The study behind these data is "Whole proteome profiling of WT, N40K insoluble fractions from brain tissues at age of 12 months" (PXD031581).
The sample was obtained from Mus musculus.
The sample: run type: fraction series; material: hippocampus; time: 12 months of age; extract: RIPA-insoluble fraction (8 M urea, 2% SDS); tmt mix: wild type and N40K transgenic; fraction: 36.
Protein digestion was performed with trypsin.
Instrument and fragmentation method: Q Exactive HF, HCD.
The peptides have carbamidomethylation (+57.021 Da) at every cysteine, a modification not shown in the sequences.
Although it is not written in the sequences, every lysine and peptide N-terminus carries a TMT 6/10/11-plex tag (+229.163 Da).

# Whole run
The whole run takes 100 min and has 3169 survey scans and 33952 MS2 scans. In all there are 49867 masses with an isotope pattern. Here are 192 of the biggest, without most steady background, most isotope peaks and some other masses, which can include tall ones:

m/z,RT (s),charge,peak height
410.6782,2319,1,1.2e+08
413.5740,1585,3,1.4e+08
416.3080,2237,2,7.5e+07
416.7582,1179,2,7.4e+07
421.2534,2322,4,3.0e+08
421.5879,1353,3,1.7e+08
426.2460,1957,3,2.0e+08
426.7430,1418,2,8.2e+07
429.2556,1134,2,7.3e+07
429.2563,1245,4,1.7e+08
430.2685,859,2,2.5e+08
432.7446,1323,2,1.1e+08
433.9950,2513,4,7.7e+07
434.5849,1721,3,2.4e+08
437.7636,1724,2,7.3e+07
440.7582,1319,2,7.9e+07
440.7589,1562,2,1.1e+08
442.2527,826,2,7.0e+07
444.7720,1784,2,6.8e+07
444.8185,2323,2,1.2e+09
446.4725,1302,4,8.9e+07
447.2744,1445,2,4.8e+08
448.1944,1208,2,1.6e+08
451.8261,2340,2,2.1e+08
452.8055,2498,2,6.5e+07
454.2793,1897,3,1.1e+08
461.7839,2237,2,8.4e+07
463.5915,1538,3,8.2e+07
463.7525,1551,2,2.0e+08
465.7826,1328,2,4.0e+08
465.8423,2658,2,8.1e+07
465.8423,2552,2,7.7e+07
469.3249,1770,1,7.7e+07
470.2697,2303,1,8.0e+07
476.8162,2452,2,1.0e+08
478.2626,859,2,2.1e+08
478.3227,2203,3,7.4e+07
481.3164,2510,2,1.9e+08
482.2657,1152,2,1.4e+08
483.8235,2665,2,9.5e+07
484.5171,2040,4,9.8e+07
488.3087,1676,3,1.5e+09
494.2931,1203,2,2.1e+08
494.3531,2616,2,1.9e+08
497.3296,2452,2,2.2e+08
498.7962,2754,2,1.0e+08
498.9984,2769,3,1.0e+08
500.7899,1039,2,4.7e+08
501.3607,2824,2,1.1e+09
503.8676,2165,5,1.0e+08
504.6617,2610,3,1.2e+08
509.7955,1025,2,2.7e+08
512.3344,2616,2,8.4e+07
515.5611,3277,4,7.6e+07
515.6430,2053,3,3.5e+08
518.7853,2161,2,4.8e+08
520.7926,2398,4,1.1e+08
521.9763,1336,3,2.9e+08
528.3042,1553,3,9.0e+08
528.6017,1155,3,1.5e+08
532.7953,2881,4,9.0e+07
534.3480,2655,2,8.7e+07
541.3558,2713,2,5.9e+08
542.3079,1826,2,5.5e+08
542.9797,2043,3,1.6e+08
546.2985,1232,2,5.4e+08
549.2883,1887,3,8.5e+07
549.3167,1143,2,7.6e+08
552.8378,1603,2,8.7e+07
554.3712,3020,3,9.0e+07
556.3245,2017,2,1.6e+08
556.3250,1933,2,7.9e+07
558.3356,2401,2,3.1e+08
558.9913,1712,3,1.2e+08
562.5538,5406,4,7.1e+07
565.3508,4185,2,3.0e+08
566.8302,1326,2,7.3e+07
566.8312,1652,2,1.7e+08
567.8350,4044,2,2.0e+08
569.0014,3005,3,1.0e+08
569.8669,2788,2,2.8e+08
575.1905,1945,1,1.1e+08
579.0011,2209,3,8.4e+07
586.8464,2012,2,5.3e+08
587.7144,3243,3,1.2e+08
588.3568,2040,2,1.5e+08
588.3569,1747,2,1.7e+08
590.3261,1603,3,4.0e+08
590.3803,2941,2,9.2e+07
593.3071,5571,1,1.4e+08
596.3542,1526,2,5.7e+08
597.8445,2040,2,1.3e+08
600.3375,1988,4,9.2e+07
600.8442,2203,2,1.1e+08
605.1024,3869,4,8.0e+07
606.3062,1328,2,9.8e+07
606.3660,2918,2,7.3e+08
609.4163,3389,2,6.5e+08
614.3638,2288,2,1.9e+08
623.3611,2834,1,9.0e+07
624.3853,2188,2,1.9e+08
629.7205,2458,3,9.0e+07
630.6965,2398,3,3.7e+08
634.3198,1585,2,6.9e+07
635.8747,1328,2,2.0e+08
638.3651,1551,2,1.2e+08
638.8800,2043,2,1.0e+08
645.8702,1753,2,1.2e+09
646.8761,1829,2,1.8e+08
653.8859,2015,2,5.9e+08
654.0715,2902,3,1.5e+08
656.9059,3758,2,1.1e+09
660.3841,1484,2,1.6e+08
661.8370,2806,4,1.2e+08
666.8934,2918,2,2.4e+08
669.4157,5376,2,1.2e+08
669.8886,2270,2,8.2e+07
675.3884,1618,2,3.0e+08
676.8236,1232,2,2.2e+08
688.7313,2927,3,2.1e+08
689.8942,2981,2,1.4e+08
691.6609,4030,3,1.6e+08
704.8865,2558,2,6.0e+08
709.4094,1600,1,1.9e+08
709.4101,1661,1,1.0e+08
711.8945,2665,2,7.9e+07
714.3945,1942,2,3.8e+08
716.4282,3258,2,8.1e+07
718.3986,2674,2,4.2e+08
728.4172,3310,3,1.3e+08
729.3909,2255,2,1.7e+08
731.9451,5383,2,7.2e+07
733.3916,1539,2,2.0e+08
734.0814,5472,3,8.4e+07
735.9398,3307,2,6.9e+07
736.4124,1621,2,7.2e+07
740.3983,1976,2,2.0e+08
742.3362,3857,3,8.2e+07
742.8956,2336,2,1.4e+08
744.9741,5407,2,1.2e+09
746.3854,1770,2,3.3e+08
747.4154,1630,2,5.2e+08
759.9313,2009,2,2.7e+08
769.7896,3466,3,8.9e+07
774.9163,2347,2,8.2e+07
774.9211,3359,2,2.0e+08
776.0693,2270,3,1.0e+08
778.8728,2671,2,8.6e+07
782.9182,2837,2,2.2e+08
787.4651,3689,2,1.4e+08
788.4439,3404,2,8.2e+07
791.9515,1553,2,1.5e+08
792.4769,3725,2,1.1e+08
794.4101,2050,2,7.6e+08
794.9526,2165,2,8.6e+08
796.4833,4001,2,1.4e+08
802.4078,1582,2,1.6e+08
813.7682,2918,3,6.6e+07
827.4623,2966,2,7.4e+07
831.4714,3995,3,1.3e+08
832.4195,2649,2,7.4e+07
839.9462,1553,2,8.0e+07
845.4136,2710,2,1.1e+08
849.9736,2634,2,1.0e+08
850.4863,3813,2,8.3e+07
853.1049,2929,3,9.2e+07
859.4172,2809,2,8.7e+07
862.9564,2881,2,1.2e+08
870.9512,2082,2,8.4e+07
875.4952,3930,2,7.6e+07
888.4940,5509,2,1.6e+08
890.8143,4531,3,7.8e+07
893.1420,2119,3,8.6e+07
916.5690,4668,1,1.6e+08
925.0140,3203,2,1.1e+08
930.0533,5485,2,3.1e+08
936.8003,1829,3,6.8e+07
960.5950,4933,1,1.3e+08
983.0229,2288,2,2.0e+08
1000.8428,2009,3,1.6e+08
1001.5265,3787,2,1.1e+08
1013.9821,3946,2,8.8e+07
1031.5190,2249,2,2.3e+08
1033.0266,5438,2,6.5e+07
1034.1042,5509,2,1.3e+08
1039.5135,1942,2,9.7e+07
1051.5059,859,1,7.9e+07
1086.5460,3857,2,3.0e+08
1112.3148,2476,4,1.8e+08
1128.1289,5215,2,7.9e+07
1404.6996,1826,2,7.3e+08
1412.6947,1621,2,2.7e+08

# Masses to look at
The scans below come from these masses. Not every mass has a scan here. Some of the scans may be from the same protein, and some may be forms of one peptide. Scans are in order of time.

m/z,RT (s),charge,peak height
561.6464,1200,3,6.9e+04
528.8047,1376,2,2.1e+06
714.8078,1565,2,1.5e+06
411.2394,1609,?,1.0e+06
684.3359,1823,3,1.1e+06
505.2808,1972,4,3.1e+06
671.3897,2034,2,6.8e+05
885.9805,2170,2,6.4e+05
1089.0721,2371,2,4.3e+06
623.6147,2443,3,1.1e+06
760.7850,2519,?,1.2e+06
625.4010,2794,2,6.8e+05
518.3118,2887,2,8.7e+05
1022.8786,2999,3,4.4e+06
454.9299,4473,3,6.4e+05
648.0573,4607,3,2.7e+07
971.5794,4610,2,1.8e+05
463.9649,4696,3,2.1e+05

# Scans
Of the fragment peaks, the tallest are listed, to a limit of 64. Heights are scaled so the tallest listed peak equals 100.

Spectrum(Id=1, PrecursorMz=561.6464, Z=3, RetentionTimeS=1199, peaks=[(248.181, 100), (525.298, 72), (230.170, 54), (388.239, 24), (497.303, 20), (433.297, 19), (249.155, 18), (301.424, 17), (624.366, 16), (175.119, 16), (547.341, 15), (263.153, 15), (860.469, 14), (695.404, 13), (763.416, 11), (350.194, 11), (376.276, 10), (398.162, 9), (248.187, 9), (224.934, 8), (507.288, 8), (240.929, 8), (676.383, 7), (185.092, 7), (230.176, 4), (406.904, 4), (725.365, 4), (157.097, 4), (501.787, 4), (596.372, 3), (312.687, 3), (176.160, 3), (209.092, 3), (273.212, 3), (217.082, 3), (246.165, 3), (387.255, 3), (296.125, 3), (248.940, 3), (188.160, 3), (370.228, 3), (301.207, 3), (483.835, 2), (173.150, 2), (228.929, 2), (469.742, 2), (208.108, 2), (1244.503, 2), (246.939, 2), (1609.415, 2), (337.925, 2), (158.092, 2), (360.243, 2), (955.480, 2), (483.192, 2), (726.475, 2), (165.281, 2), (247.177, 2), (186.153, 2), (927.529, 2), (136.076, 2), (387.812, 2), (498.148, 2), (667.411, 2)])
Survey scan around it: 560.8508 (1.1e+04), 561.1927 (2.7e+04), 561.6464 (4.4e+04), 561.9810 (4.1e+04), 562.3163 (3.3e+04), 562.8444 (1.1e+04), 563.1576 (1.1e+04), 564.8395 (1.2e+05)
Fragment ions: y1 376.276 | y2 433.297 | y3 547.341 | y4 676.383 | y5 763.416 | y6 860.469 | b1 301.207 | b2 388.239 | b3 525.298 | b3²⁺ 263.153 | b4 624.366 | b4²⁺ 312.687 | b5 695.404 | b2-H2O 370.228 | b3-H2O 507.288 | a1 273.212 | a2 360.243 | a3 497.303 | a4 596.372 | a5 667.411 | int PS-CO 157.097 | int PS 185.092 | int SE 217.082 | tag ion 230.170
Top hit: ASHVAQPSENGK 0.99
Protein: Membrane-bound glycerophospholipid O-acyltransferase 2 (Mboat2, Q8R3I2)

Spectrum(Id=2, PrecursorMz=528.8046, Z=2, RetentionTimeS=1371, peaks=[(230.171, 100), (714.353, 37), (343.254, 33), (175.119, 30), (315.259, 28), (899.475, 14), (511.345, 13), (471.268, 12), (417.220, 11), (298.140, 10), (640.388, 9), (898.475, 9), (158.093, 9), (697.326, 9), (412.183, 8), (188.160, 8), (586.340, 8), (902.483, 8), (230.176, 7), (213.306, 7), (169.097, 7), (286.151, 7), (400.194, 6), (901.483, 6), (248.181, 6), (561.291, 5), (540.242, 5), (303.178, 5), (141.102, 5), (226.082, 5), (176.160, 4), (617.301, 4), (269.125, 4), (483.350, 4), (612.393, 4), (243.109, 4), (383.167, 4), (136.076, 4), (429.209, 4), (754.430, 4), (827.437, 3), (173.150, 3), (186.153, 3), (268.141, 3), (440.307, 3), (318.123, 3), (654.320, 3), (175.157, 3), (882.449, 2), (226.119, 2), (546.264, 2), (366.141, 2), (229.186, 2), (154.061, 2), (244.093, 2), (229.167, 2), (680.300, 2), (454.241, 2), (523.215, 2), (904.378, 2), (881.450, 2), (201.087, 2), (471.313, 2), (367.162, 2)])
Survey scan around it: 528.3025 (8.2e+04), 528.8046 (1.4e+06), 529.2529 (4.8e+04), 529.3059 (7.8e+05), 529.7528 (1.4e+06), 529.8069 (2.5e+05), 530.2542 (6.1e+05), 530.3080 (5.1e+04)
Fragment ions: y1 175.119 | y2 303.178 | y3 417.220 | y4 546.264 | y5 617.301 | y6 714.353 | b1 343.254 | b2 440.307 | b3 511.345 | b4 640.388 | b5 754.430 | y1-NH3 158.093 | y2-NH3 286.151 | y3-NH3 400.194 | y6-NH3 697.326 | a1 315.259 | a3 483.350 | a4 612.393 | int PA-CO 141.102 | int PA 169.097 | int AE 201.087 | int EN-H2O 226.082 | int NQ 243.109 | int EN 244.093 | int PAE 298.140 | int PAEN 412.183 | int PAENQ 540.242 | tag ion 230.171
Top hit: LPAENQR 0.99
Protein: Voltage-dependent P/Q-type calcium channel subunit alpha-1A (Cacna1a, P97445)

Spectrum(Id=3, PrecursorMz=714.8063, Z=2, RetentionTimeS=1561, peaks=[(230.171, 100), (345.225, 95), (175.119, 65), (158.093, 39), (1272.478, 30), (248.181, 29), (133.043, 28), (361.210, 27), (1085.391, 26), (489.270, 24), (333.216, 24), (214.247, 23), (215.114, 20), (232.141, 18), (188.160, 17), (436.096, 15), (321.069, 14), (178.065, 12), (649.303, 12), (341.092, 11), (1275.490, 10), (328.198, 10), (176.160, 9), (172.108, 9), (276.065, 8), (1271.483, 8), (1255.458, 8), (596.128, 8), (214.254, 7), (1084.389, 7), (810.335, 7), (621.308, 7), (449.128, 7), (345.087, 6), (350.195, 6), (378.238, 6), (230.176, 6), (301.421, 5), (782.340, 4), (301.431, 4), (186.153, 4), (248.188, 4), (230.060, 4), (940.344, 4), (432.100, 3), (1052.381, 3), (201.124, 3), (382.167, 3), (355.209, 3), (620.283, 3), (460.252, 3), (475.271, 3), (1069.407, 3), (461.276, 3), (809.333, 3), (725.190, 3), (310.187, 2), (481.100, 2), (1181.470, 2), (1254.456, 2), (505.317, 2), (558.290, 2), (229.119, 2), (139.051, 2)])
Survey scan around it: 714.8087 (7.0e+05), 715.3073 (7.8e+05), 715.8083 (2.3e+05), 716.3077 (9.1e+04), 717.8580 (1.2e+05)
Fragment ions: y1 175.119 | y2 232.141 | y3 345.225 | y4 460.252 | y5 620.283 | y7 940.344 | b1 361.210 | b2 489.270 | b3 649.303 | b4 809.333 | b6 1084.389 | y1-NH3 158.093 | y2-NH3 215.114 | y3-NH3 328.198 | a1 333.216 | a2 461.276 | a3 621.308 | int DL-CO 201.124 | int DL 229.119 | int CD 276.065 | int CC 321.069 | int CCD 436.096 | int QCC 449.128 | int CCC 481.100 | int CCCD 596.128 | Imm-C(cam) 133.043 | tag ion 230.171
Top hit: MQCCCDLGR 0.99
Protein: Fibrillin-1 (Fbn1, Q61554)

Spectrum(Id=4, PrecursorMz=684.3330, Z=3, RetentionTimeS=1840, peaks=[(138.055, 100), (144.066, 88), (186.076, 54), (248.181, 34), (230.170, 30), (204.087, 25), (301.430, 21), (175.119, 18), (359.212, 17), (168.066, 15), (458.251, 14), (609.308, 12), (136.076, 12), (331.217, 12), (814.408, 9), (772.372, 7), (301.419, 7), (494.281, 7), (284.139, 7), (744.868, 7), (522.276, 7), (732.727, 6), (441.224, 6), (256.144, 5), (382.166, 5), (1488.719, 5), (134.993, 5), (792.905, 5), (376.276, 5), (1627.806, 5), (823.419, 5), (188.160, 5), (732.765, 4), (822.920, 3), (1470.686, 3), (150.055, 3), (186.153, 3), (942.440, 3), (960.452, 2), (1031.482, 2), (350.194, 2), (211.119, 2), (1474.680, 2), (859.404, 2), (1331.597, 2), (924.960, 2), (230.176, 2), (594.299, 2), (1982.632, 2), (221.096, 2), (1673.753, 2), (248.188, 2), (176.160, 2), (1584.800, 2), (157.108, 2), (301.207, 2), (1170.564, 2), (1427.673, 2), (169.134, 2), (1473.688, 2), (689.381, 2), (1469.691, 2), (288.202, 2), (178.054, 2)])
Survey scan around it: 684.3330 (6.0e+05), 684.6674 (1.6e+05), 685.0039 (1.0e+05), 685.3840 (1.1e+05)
Fragment ions: y1 175.119 | y3 458.251 | b1 359.212 | b2 522.276 | b3 609.308 | b4 772.372 | b5 859.404 | b6 960.452 | b7 1031.482 | b8²⁺ 594.299 | y1-H2O 157.108 | y3-NH3 441.224 | b6-H2O 942.440 | b8-NH3 1170.564 | a1 331.217 | a2 494.281 | ox HexNAc fragment 138.055 | ox HexNAc fragment 144.066 | ox HexNAc-2H2O 168.066 | ox HexNAc-H2O 186.076 | ox HexNAc 204.087 | Y0²⁺ 822.920 | int PW-CO 256.144 | int PW 284.139 | Imm-Y 136.076 | tag ion 230.170 | Y0²⁺ 13C 823.419
Top hit: EYSYSTARPWR with O-linked sugar of composition HexNAc2 (+406.159 Da); the site is not settled 0.90
Protein: Collagen alpha-1(XVIII) chain (Col18a1, P39061)

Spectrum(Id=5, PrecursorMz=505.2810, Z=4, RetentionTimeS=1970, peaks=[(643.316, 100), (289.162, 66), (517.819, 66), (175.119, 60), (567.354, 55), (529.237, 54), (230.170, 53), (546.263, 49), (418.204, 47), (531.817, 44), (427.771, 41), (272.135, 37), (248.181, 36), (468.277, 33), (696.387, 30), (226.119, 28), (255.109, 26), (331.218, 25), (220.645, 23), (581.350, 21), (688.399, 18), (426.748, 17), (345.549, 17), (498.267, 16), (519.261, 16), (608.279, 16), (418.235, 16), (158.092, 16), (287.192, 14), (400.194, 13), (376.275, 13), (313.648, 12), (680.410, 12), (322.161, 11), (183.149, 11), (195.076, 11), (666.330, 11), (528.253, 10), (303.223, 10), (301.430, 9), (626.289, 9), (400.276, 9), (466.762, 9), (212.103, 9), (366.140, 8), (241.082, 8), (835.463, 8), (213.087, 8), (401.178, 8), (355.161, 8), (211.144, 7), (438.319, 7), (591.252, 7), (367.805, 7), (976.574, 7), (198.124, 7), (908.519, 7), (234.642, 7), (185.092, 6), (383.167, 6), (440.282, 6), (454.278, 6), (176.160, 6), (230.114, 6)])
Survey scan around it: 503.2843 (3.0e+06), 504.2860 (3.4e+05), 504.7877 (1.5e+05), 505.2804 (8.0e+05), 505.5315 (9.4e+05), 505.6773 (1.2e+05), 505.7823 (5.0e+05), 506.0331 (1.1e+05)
Fragment ions: y1 175.119 | y2 289.162 | y3 418.204 | y4 546.263 | y5 643.316 | y5²⁺ 322.161 | b1 331.218 | b2 468.277 | b2²⁺ 234.642 | b4 696.387 | b5²⁺ 426.748 | b7²⁺ 531.817 | b10²⁺ 688.399 | y1-NH3 158.092 | y2-NH3 272.135 | y3-H2O 400.194 | y3-NH3 401.178 | y4-H2O 528.253 | y4-NH3 529.237 | y5-NH3 626.289 | y5-NH3²⁺ 313.648 | b5-NH3 835.463 | b5-NH3²⁺ 418.235 | b6-NH3²⁺ 466.762 | a1 303.223 | a2 440.282 | int PL-CO 183.149 | int DP-CO 185.092 | int PQ-CO 198.124 | int PL 211.144 | int DP 213.087 | int PQ 226.119 | int PQE 355.161 | tag ion 230.170
Top hit: THLDRPLVVDPQENR 0.99
Protein: Voltage-dependent P/Q-type calcium channel subunit alpha-1A (Cacna1a, P97445)

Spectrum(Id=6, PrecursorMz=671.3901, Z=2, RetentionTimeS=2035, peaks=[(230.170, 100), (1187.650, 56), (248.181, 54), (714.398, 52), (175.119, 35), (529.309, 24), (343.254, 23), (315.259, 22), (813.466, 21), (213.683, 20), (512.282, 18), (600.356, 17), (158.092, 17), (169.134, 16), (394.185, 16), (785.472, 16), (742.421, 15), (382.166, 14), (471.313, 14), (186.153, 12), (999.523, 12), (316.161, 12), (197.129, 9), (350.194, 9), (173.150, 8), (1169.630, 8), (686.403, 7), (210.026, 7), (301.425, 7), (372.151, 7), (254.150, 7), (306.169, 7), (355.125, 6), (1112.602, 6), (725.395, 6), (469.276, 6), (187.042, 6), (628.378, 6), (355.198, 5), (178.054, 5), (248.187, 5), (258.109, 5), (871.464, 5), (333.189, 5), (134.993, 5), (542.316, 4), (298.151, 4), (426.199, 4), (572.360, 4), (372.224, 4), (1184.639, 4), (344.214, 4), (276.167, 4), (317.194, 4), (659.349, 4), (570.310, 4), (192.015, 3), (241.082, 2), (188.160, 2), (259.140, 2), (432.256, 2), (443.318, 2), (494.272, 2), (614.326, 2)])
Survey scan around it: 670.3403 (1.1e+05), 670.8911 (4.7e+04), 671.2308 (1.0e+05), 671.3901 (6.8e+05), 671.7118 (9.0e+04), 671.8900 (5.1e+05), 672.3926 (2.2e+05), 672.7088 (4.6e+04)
Fragment ions: y1 175.119 | y2 276.167 | y3 333.189 | y4 432.256 | y5 529.309 | y6 628.378 | y7 742.421 | y8 871.464 | y9 999.523 | b1 343.254 | b2 471.313 | b3 600.356 | b4 714.398 | b5 813.466 | y1-NH3 158.092 | y2-NH3 259.140 | y3-NH3 316.161 | y5-NH3 512.282 | y7-NH3 725.395 | a1 315.259 | a2 443.318 | a3 572.360 | a4 686.403 | a5 785.472 | int PVG 254.150 | int PVGT 355.198 | int QEN 372.151 | tag ion 230.170
Top hit: IQENVPVGTR 0.99
Protein: Desmocollin-2 (Dsc2, P55292)

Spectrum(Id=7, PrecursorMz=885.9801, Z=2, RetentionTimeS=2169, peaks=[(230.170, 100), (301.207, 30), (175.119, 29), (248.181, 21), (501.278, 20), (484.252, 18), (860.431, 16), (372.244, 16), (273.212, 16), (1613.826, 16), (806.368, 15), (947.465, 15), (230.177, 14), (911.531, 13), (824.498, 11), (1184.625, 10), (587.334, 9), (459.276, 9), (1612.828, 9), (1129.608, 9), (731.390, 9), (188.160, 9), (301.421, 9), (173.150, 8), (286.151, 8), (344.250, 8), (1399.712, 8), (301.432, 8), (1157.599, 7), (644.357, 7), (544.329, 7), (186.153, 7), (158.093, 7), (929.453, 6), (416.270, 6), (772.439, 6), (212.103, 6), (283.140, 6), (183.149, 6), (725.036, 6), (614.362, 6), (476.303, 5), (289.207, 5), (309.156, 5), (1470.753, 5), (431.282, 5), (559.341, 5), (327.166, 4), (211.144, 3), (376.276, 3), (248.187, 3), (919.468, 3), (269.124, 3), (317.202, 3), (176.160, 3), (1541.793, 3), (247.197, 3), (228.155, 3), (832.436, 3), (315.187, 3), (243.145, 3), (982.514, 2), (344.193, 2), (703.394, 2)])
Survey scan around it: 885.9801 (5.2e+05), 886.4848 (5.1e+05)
Fragment ions: y1 175.119 | y4 501.278 | y5 614.362 | y7 824.498 | y8 911.531 | y11 1184.625 | y13 1399.712 | y14 1470.753 | b1 301.207 | b2 372.244 | b3 459.276 | b4 587.334 | b5 644.357 | b6 731.390 | b7 860.431 | b8 947.465 | b10 1157.599 | y1-NH3 158.093 | y2-NH3 286.151 | y4-NH3 484.252 | b8-H2O 929.453 | a1 273.212 | a2 344.250 | a3 431.282 | a4 559.341 | a6 703.394 | a7 832.436 | a8 919.468 | a10 1129.608 | int PL-CO 183.149 | int PL 211.144 | int PTQ-H2O 309.156 | int PTQ 327.166 | tag ion 230.170
Top hit: AASQGSESPLLPTQR 0.99
Protein: SH3 and PX domain-containing protein 2A (Sh3pxd2a, O89032)

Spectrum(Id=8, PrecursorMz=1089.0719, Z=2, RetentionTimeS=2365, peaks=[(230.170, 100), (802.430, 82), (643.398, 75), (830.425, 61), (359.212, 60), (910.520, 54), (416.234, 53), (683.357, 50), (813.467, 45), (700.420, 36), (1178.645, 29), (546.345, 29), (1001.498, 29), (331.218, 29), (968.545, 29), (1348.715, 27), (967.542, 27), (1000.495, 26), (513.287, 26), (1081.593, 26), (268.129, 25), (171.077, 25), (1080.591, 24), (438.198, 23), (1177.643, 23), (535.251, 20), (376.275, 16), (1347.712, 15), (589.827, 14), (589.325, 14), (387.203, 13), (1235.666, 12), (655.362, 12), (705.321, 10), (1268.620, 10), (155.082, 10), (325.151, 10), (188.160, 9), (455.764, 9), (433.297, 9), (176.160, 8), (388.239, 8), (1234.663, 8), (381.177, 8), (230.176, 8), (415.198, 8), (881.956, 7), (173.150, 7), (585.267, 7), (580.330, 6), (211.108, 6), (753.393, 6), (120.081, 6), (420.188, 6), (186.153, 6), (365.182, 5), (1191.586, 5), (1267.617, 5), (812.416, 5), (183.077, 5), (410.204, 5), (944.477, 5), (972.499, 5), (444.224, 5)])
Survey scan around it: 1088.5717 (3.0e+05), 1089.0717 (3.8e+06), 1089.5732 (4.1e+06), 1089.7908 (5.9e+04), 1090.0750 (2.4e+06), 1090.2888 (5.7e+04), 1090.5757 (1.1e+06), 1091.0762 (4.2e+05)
Fragment ions: y1 376.275 | y2 433.297 | y3 546.345 | y4 643.398 | y5 700.420 | y6 813.467 | y7 910.520 | y8 967.542 | y9 1080.591 | y10 1177.643 | y10²⁺ 589.325 | y11 1234.663 | y12 1347.712 | b1 359.212 | b2 416.234 | b3 513.287 | b5 683.357 | b6 830.425 | b8 1000.495 | b11 1267.617 | b6-H2O 812.416 | a1 331.218 | a2 388.239 | a5 655.362 | a6 802.430 | a8 972.499 | int GP 155.082 | int P[+15.9949]G 171.077 | int PP[+15.9949] 211.108 | int GPP[+15.9949] 268.129 | int GPP[+15.9949]G 325.151 | int PP[+15.9949]GP 365.182 | int P[+15.9949]GPP[+15.9949] 381.177 | int PP[+15.9949]GF 415.198 | int P[+15.9949]GPP[+15.9949]G 438.198 | int P[+15.9949]GPP[+15.9949]GP 535.251 | int PP[+15.9949]GFP[+15.9949]G 585.267 | Imm-F 120.081 | tag ion 230.170 | y10²⁺ 13C 589.827 | y8 13C 968.545 | b8 13C 1001.498 | y9 13C 1081.593 | y10 13C 1178.645
Top hit: EGPP[+15.9949]GFP[+15.9949]GPP[+15.9949]GPP[+15.9949]GPP[+15.9949]GK 0.75
Protein: Collagen alpha-1(XVIII) chain (Col18a1, P39061), if the peptide is right

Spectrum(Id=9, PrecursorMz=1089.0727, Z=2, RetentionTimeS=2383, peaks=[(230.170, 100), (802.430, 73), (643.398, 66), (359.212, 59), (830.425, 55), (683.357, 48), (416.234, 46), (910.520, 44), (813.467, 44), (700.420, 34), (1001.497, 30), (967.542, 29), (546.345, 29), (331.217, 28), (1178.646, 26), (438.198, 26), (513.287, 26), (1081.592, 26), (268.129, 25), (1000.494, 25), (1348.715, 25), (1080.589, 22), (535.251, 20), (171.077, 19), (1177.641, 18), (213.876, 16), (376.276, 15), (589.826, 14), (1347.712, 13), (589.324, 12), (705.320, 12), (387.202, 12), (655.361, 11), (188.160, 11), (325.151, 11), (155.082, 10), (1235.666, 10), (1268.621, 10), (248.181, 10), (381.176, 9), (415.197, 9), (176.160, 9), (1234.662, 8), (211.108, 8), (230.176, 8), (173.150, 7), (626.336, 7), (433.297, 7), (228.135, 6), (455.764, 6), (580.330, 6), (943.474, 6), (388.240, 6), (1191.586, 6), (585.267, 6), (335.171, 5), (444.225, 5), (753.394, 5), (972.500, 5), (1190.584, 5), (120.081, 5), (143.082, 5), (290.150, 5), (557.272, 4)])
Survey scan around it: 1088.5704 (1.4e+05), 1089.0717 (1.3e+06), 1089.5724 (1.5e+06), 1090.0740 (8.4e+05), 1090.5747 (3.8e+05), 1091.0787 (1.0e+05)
Fragment ions: y1 376.276 | y2 433.297 | y3 546.345 | y4 643.398 | y5 700.420 | y6 813.467 | y7 910.520 | y8 967.542 | y9 1080.589 | y10 1177.641 | y10²⁺ 589.324 | y11 1234.662 | y12 1347.712 | b1 359.212 | b2 416.234 | b3 513.287 | b4 626.336 | b5 683.357 | b6 830.425 | b7 943.474 | b8 1000.494 | a1 331.217 | a2 388.240 | a5 655.361 | a6 802.430 | a8 972.500 | int P[+15.9949]G-CO 143.082 | int GP 155.082 | int P[+15.9949]G 171.077 | int PP[+15.9949] 211.108 | int GPP[+15.9949] 268.129 | int GPP[+15.9949]G 325.151 | int P[+15.9949]GPP[+15.9949] 381.176 | int PP[+15.9949]GF 415.197 | int P[+15.9949]GPP[+15.9949]G 438.198 | int P[+15.9949]GPP[+15.9949]GP 535.251 | int PP[+15.9949]GFP[+15.9949]G 585.267 | Imm-F 120.081 | tag ion 230.170 | y10²⁺ 13C 589.826 | b8 13C 1001.497 | y9 13C 1081.592 | y10 13C 1178.646 | y11 13C 1235.666
Top hit: EGPP[+15.9949]GFP[+15.9949]GPP[+15.9949]GPP[+15.9949]GPP[+15.9949]GK 0.75
Protein: Collagen alpha-1(XVIII) chain (Col18a1, P39061), if the peptide is right

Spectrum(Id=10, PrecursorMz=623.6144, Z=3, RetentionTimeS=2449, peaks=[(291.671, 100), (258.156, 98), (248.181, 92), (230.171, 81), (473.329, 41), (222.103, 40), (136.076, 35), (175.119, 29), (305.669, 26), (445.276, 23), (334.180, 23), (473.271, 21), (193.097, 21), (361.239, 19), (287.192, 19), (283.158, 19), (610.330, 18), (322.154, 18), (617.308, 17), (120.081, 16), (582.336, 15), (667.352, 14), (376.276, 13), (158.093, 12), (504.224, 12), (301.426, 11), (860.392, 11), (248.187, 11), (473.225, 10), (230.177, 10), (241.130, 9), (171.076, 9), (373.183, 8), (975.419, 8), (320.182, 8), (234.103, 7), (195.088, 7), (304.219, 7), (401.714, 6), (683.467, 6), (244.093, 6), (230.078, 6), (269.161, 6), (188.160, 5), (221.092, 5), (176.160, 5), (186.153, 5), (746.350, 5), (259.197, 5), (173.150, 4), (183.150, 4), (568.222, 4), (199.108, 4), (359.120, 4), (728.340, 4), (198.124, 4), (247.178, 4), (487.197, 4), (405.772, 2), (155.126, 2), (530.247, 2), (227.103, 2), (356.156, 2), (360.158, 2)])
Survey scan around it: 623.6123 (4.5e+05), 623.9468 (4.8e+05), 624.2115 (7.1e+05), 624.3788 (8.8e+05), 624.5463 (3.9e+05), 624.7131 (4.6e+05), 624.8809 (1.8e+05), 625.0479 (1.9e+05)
Fragment ions: y1 175.119 | y2 322.154 | y4 568.222 | b1 287.192 | b2 473.271 | b3 610.330 | b3²⁺ 305.669 | b4 667.352 | b4²⁺ 334.180 | b6²⁺ 473.225 | b7²⁺ 530.247 | y1-NH3 158.093 | y2-CH4SO 258.156 | y3-CH4SO 373.183 | y4-CH4SO 504.224 | y5-CH4SO 617.308 | y6-CH4SO 746.350 | y7-CH4SO 860.392 | y8-CH4SO 975.419 | a1 259.197 | a2 445.276 | a3 582.336 | int DNE 359.120 | int LMD 360.158 | Imm-Y 136.076 | tag ion 230.171
Top hit: GWHGYDNELMDM[+15.9949]R 0.95
Protein: Glycerophosphocholine cholinephosphodiesterase ENPP6 (Enpp6, Q8BGN3)

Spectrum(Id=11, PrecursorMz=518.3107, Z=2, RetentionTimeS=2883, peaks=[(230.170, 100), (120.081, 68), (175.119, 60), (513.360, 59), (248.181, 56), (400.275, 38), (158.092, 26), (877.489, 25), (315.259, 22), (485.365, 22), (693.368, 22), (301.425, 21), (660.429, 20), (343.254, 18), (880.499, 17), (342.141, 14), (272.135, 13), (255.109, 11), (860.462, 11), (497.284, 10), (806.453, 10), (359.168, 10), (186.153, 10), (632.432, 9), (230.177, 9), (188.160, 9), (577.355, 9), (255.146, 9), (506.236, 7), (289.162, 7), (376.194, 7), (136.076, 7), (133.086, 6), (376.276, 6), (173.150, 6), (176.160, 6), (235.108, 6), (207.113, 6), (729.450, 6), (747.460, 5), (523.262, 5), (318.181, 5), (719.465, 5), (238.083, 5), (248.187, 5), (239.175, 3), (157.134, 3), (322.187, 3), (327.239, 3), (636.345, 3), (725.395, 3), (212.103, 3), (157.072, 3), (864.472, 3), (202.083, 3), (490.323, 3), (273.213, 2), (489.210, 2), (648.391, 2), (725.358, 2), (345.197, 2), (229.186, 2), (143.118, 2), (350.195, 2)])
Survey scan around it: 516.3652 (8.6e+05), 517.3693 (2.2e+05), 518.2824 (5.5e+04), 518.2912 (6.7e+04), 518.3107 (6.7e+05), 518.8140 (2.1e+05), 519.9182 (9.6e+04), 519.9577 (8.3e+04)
Fragment ions: y1 175.119 | y2 289.162 | y3 376.194 | y4 523.262 | y5 636.345 | y6 693.368 | b1 343.254 | b2 400.275 | b3 513.360 | b4 660.429 | b5 747.460 | y1-NH3 158.092 | y2-NH3 272.135 | y3-NH3 359.168 | y4-NH3 506.236 | b5-H2O 729.450 | a1 315.259 | a3 485.365 | a4 632.432 | a5 719.465 | int SN 202.083 | int FS-CO 207.113 | int FS 235.108 | int GLF 318.181 | Imm-F 120.081 | tag ion 230.170
Top hit: LGLFSNR 0.99
Protein: Spermatogenesis-associated protein 7 homolog (Spata7, Q80VP2)

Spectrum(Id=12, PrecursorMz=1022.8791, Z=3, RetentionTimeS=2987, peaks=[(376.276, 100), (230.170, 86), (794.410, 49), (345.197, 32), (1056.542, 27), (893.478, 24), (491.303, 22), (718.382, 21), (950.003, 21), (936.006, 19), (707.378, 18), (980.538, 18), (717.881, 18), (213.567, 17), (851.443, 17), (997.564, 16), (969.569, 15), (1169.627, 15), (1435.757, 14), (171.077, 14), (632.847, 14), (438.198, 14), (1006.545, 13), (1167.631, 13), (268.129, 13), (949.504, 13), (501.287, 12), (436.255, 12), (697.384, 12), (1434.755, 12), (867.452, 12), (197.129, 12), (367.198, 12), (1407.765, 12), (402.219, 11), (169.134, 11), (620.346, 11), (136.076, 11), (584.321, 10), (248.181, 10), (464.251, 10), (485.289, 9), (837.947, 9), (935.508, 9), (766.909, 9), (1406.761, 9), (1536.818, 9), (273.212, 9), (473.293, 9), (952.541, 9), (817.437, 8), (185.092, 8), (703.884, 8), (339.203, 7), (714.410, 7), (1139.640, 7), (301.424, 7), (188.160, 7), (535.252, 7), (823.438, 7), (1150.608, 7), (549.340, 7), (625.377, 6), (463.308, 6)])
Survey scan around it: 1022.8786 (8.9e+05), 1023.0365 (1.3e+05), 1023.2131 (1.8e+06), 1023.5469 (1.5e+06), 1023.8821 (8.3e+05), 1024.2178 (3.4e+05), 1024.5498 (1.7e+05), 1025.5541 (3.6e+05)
Fragment ions: y1 376.276 | y2 491.303 | y3 620.346 | y4 707.378 | y5 794.410 | y6 893.478 | y7 1056.542 | y8 1169.627 | b1 345.197 | b2 402.219 | b3 501.287 | b5 714.410 | b8 997.564 | b10 1167.631 | b10²⁺ 584.321 | b11²⁺ 632.847 | b13 1434.755 | b13²⁺ 717.881 | b16²⁺ 851.443 | b18²⁺ 949.504 | b5-NH3 697.384 | b7-NH3 867.452 | b8-NH3 980.538 | b10-NH3 1150.608 | a3 473.293 | a8 969.569 | a10 1139.640 | a13 1406.761 | int PV-CO 169.134 | int P[+15.9949]G 171.077 | int PV 197.129 | int P[+15.9949]GP 268.129 | int P[+15.9949]GPV 367.198 | int P[+15.9949]GPP[+15.9949]G 438.198 | int PP[+15.9949]GPV 464.251 | int P[+15.9949]GPP[+15.9949]GP 535.252 | Imm-Y 136.076 | tag ion 230.170 | b13²⁺ 13C 718.382 | b18²⁺ 13C 950.003 | a13 13C 1407.765 | b13 13C 1435.757
Top hit: DGVGRP[+15.9949]GLP[+15.9949]GPP[+15.9949]GPP[+15.9949]GPVIYVSSEDK 0.70
Protein: Collagen alpha-1(XVIII) chain (Col18a1, P39061), if the peptide is right

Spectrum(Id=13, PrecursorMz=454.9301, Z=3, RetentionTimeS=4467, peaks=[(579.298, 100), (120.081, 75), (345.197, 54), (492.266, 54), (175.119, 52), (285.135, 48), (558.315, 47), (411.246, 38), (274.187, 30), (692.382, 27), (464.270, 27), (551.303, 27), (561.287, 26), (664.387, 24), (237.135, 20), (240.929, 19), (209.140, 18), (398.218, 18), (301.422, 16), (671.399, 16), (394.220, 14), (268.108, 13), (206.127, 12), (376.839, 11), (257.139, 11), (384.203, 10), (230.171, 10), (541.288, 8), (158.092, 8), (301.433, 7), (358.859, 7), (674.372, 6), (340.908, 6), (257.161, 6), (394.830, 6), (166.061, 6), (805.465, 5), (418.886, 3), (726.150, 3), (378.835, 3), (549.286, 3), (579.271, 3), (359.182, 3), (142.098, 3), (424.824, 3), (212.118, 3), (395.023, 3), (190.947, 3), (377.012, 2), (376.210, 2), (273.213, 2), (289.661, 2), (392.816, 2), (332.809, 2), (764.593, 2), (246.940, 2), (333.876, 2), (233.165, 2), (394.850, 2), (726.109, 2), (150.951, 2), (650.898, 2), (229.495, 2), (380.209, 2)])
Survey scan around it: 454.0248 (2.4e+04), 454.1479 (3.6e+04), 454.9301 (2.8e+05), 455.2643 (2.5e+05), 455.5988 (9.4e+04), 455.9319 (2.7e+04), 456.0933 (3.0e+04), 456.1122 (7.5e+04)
Fragment ions: y1 175.119 | y2 274.187 | y3 411.246 | y3²⁺ 206.127 | y4 558.315 | y5 671.399 | b1 345.197 | b2 492.266 | b3 579.298 | b4 692.382 | b5 805.465 | y1-NH3 158.092 | y2-NH3 257.161 | y3-NH3 394.220 | y4-NH3 541.288 | b3-H2O 561.287 | b4-H2O 674.372 | a2 464.270 | a3 551.303 | a4 664.387 | int HV-CO 209.140 | int HV 237.135 | int FH-CO 257.139 | int FH 285.135 | int FHV 384.203 | int LFH 398.218 | Imm-F 120.081 | tag ion 230.171
Top hit: DFSLLFHVR 0.99
Protein: Collagen alpha-1(XVIII) chain (Col18a1, P39061)

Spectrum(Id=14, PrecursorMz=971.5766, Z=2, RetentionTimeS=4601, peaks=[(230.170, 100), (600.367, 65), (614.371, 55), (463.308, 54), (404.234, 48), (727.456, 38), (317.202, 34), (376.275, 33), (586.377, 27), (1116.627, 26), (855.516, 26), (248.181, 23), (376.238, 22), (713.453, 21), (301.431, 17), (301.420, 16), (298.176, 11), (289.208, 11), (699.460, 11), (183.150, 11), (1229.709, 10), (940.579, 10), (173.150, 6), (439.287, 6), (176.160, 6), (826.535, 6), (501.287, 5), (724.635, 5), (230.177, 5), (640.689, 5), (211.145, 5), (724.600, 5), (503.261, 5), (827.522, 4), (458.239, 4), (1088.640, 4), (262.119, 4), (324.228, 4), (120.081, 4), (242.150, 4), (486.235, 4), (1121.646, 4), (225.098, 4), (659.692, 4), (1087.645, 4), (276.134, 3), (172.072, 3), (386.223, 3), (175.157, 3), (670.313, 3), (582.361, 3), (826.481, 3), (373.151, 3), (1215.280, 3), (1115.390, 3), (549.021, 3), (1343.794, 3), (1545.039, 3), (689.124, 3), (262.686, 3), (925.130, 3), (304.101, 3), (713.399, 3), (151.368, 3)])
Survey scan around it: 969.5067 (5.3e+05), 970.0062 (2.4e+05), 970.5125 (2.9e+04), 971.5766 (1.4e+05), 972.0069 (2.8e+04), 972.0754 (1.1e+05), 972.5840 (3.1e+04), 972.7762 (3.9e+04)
Fragment ions: y1 376.275 | y2 463.308 | y3 600.367 | y4 713.453 | y5 826.535 | y6 940.579 | y7 1087.645 | b1 317.202 | b2 404.234 | b3 501.287 | b4 614.371 | b5 727.456 | b6 855.516 | b8 1116.627 | b9 1229.709 | y3-H2O 582.361 | b2-H2O 386.223 | a1 289.208 | a2 376.238 | a4 586.377 | a5 699.460 | a6 827.522 | int PL-CO 183.150 | int PL 211.145 | int HS 225.098 | int IQ 242.150 | int FN 262.119 | int QF 276.134 | int SPL 298.176 | int PLI 324.228 | int IQFN 503.261 | int PLIQFN 713.399 | Imm-F 120.081 | tag ion 230.170 | y7 13C 1088.640
Top hit: SSPLIQFNLLHSK 0.90
Protein: AP-2 complex subunit alpha-2 (Ap2a2, P17427)

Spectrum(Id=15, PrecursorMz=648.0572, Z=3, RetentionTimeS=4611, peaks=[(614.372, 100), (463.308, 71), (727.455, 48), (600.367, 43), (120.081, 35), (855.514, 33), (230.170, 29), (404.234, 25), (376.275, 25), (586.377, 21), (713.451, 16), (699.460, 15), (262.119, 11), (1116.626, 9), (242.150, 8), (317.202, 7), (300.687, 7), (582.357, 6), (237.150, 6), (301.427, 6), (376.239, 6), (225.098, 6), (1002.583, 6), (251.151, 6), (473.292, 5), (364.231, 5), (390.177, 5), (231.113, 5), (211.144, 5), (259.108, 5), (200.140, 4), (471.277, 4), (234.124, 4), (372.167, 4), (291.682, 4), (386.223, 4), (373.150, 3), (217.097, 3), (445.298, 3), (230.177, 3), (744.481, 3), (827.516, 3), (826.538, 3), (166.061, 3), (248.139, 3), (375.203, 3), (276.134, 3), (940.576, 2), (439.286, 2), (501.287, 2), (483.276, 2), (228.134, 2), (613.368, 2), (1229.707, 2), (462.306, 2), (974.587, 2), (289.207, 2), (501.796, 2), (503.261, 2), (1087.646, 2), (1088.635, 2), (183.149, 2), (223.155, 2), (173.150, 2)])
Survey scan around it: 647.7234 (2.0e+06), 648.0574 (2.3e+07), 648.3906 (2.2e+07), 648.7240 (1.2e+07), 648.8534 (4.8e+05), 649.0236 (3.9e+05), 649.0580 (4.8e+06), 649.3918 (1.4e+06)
Same neutral mass as scan 14, in a different charge state and at about the same time. The peaks in common include scan 14's b9, y1, y2, y3, y4, y5, y6 and y7.
Fragment ions: y1 376.275 | y2 463.308 | y3 600.367 | y3²⁺ 300.687 | y4 713.451 | y5 826.538 | y6 940.576 | y7 1087.646 | b1 317.202 | b2 404.234 | b3 501.287 | b4 614.372 | b5 727.455 | b6 855.514 | b7 1002.583 | b8 1116.626 | b9 1229.707 | y2-H2O 445.298 | y2-H2O²⁺ 223.155 | y3-H2O 582.357 | y3-H2O²⁺ 291.682 | b2-H2O 386.223 | b3-H2O 483.276 | a1 289.207 | a2 376.239 | a3 473.292 | a4 586.377 | a5 699.460 | a6 827.516 | a7 974.587 | a8 1088.635 | int PL-CO 183.149 | int NL-CO 200.140 | int PL 211.144 | int HS 225.098 | int NL 228.134 | int FN-CO 234.124 | int IQ 242.150 | int QF-CO 248.139 | int LH 251.151 | int FN 262.119 | int QF 276.134 | int LLH 364.231 | int FNL 375.203 | int QFN 390.177 | int IQFN 503.261 | Imm-F 120.081 | tag ion 230.170
Top hit: SSPLIQFNLLHSK 0.99
Protein: AP-2 complex subunit alpha-2 (Ap2a2, P17427)

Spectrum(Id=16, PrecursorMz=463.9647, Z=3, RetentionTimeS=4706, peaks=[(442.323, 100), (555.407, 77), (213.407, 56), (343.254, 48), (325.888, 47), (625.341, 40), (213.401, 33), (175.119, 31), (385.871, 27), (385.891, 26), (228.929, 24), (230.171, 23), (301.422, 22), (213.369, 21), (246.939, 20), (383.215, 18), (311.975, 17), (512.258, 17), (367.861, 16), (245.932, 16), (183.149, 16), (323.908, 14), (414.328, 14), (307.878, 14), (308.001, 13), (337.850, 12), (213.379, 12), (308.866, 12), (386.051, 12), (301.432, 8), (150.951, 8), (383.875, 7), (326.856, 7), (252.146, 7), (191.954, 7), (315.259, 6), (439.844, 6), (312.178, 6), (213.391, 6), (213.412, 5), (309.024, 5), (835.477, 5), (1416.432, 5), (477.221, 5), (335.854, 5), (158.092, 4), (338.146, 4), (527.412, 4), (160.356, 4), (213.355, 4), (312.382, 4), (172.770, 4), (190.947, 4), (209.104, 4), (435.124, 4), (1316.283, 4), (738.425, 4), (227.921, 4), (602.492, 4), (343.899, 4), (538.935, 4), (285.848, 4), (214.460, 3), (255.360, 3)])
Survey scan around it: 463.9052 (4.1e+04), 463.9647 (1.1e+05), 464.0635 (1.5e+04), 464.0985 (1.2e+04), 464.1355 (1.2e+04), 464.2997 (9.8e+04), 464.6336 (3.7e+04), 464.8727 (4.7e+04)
Fragment ions: y1 175.119 | y2 312.178 | y3 383.215 | y4 512.258 | y5 625.341 | y6 738.425 | y7 835.477 | b1 343.254 | b2 442.323 | b3 555.407 | y1-NH3 158.092 | a1 315.259 | a2 414.328 | a3 527.412 | int EAH 338.146 | tag ion 230.171
Top hit: LVIPILEAHR 0.99
Protein: Dedicator of cytokinesis protein 8 (Dock8, Q8C147)

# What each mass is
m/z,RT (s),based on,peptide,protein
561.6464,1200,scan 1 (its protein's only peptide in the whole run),ASHVAQPSENGK,Mboat2 (rests on one peptide)
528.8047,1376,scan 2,LPAENQR,Cacna1a
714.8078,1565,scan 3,MQCCCDLGR,Fbn1
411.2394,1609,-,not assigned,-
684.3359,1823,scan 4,"EYSYSTARPWR, carrying O-linked sugar of composition HexNAc2 (+406.159 Da) at an undetermined site",Col18a1
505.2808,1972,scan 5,THLDRPLVVDPQENR,Cacna1a
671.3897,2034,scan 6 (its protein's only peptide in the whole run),IQENVPVGTR,Dsc2 (rests on one peptide)
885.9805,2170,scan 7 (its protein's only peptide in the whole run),AASQGSESPLLPTQR,Sh3pxd2a (rests on one peptide)
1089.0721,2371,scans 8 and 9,EGPP[+15.9949]GFP[+15.9949]GPP[+15.9949]GPP[+15.9949]GPP[+15.9949]GK (uncertain),"Col18a1, if the peptide is right"
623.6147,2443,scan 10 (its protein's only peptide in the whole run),GWHGYDNELMDM[+15.9949]R,Enpp6 (rests on one peptide)
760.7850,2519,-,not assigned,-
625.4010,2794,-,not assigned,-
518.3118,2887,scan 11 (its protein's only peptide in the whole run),LGLFSNR,Spata7 (rests on one peptide)
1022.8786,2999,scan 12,DGVGRP[+15.9949]GLP[+15.9949]GPP[+15.9949]GPP[+15.9949]GPVIYVSSEDK (uncertain),"Col18a1, if the peptide is right"
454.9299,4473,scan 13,DFSLLFHVR,Col18a1
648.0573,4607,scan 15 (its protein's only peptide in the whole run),SSPLIQFNLLHSK,Ap2a2 (rests on one peptide)
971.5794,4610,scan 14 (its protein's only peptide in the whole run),SSPLIQFNLLHSK,Ap2a2 (rests on one peptide)
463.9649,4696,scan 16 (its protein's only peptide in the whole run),LVIPILEAHR,Dock8 (rests on one peptide)

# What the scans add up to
- Scans 2 and 5: 2 peptides of Voltage-dependent P/Q-type calcium channel subunit alpha-1A (Cacna1a, P97445). These scans cover residues 818-832 and 2048-2054 of its 2368 residues.
- Scans 4 and 13: 2 peptides of Collagen alpha-1(XVIII) chain (Col18a1, P39061). These scans cover residues 542-550 and 1540-1550 of its 1774 residues. Scans 8, 9 and 12 may belong here too.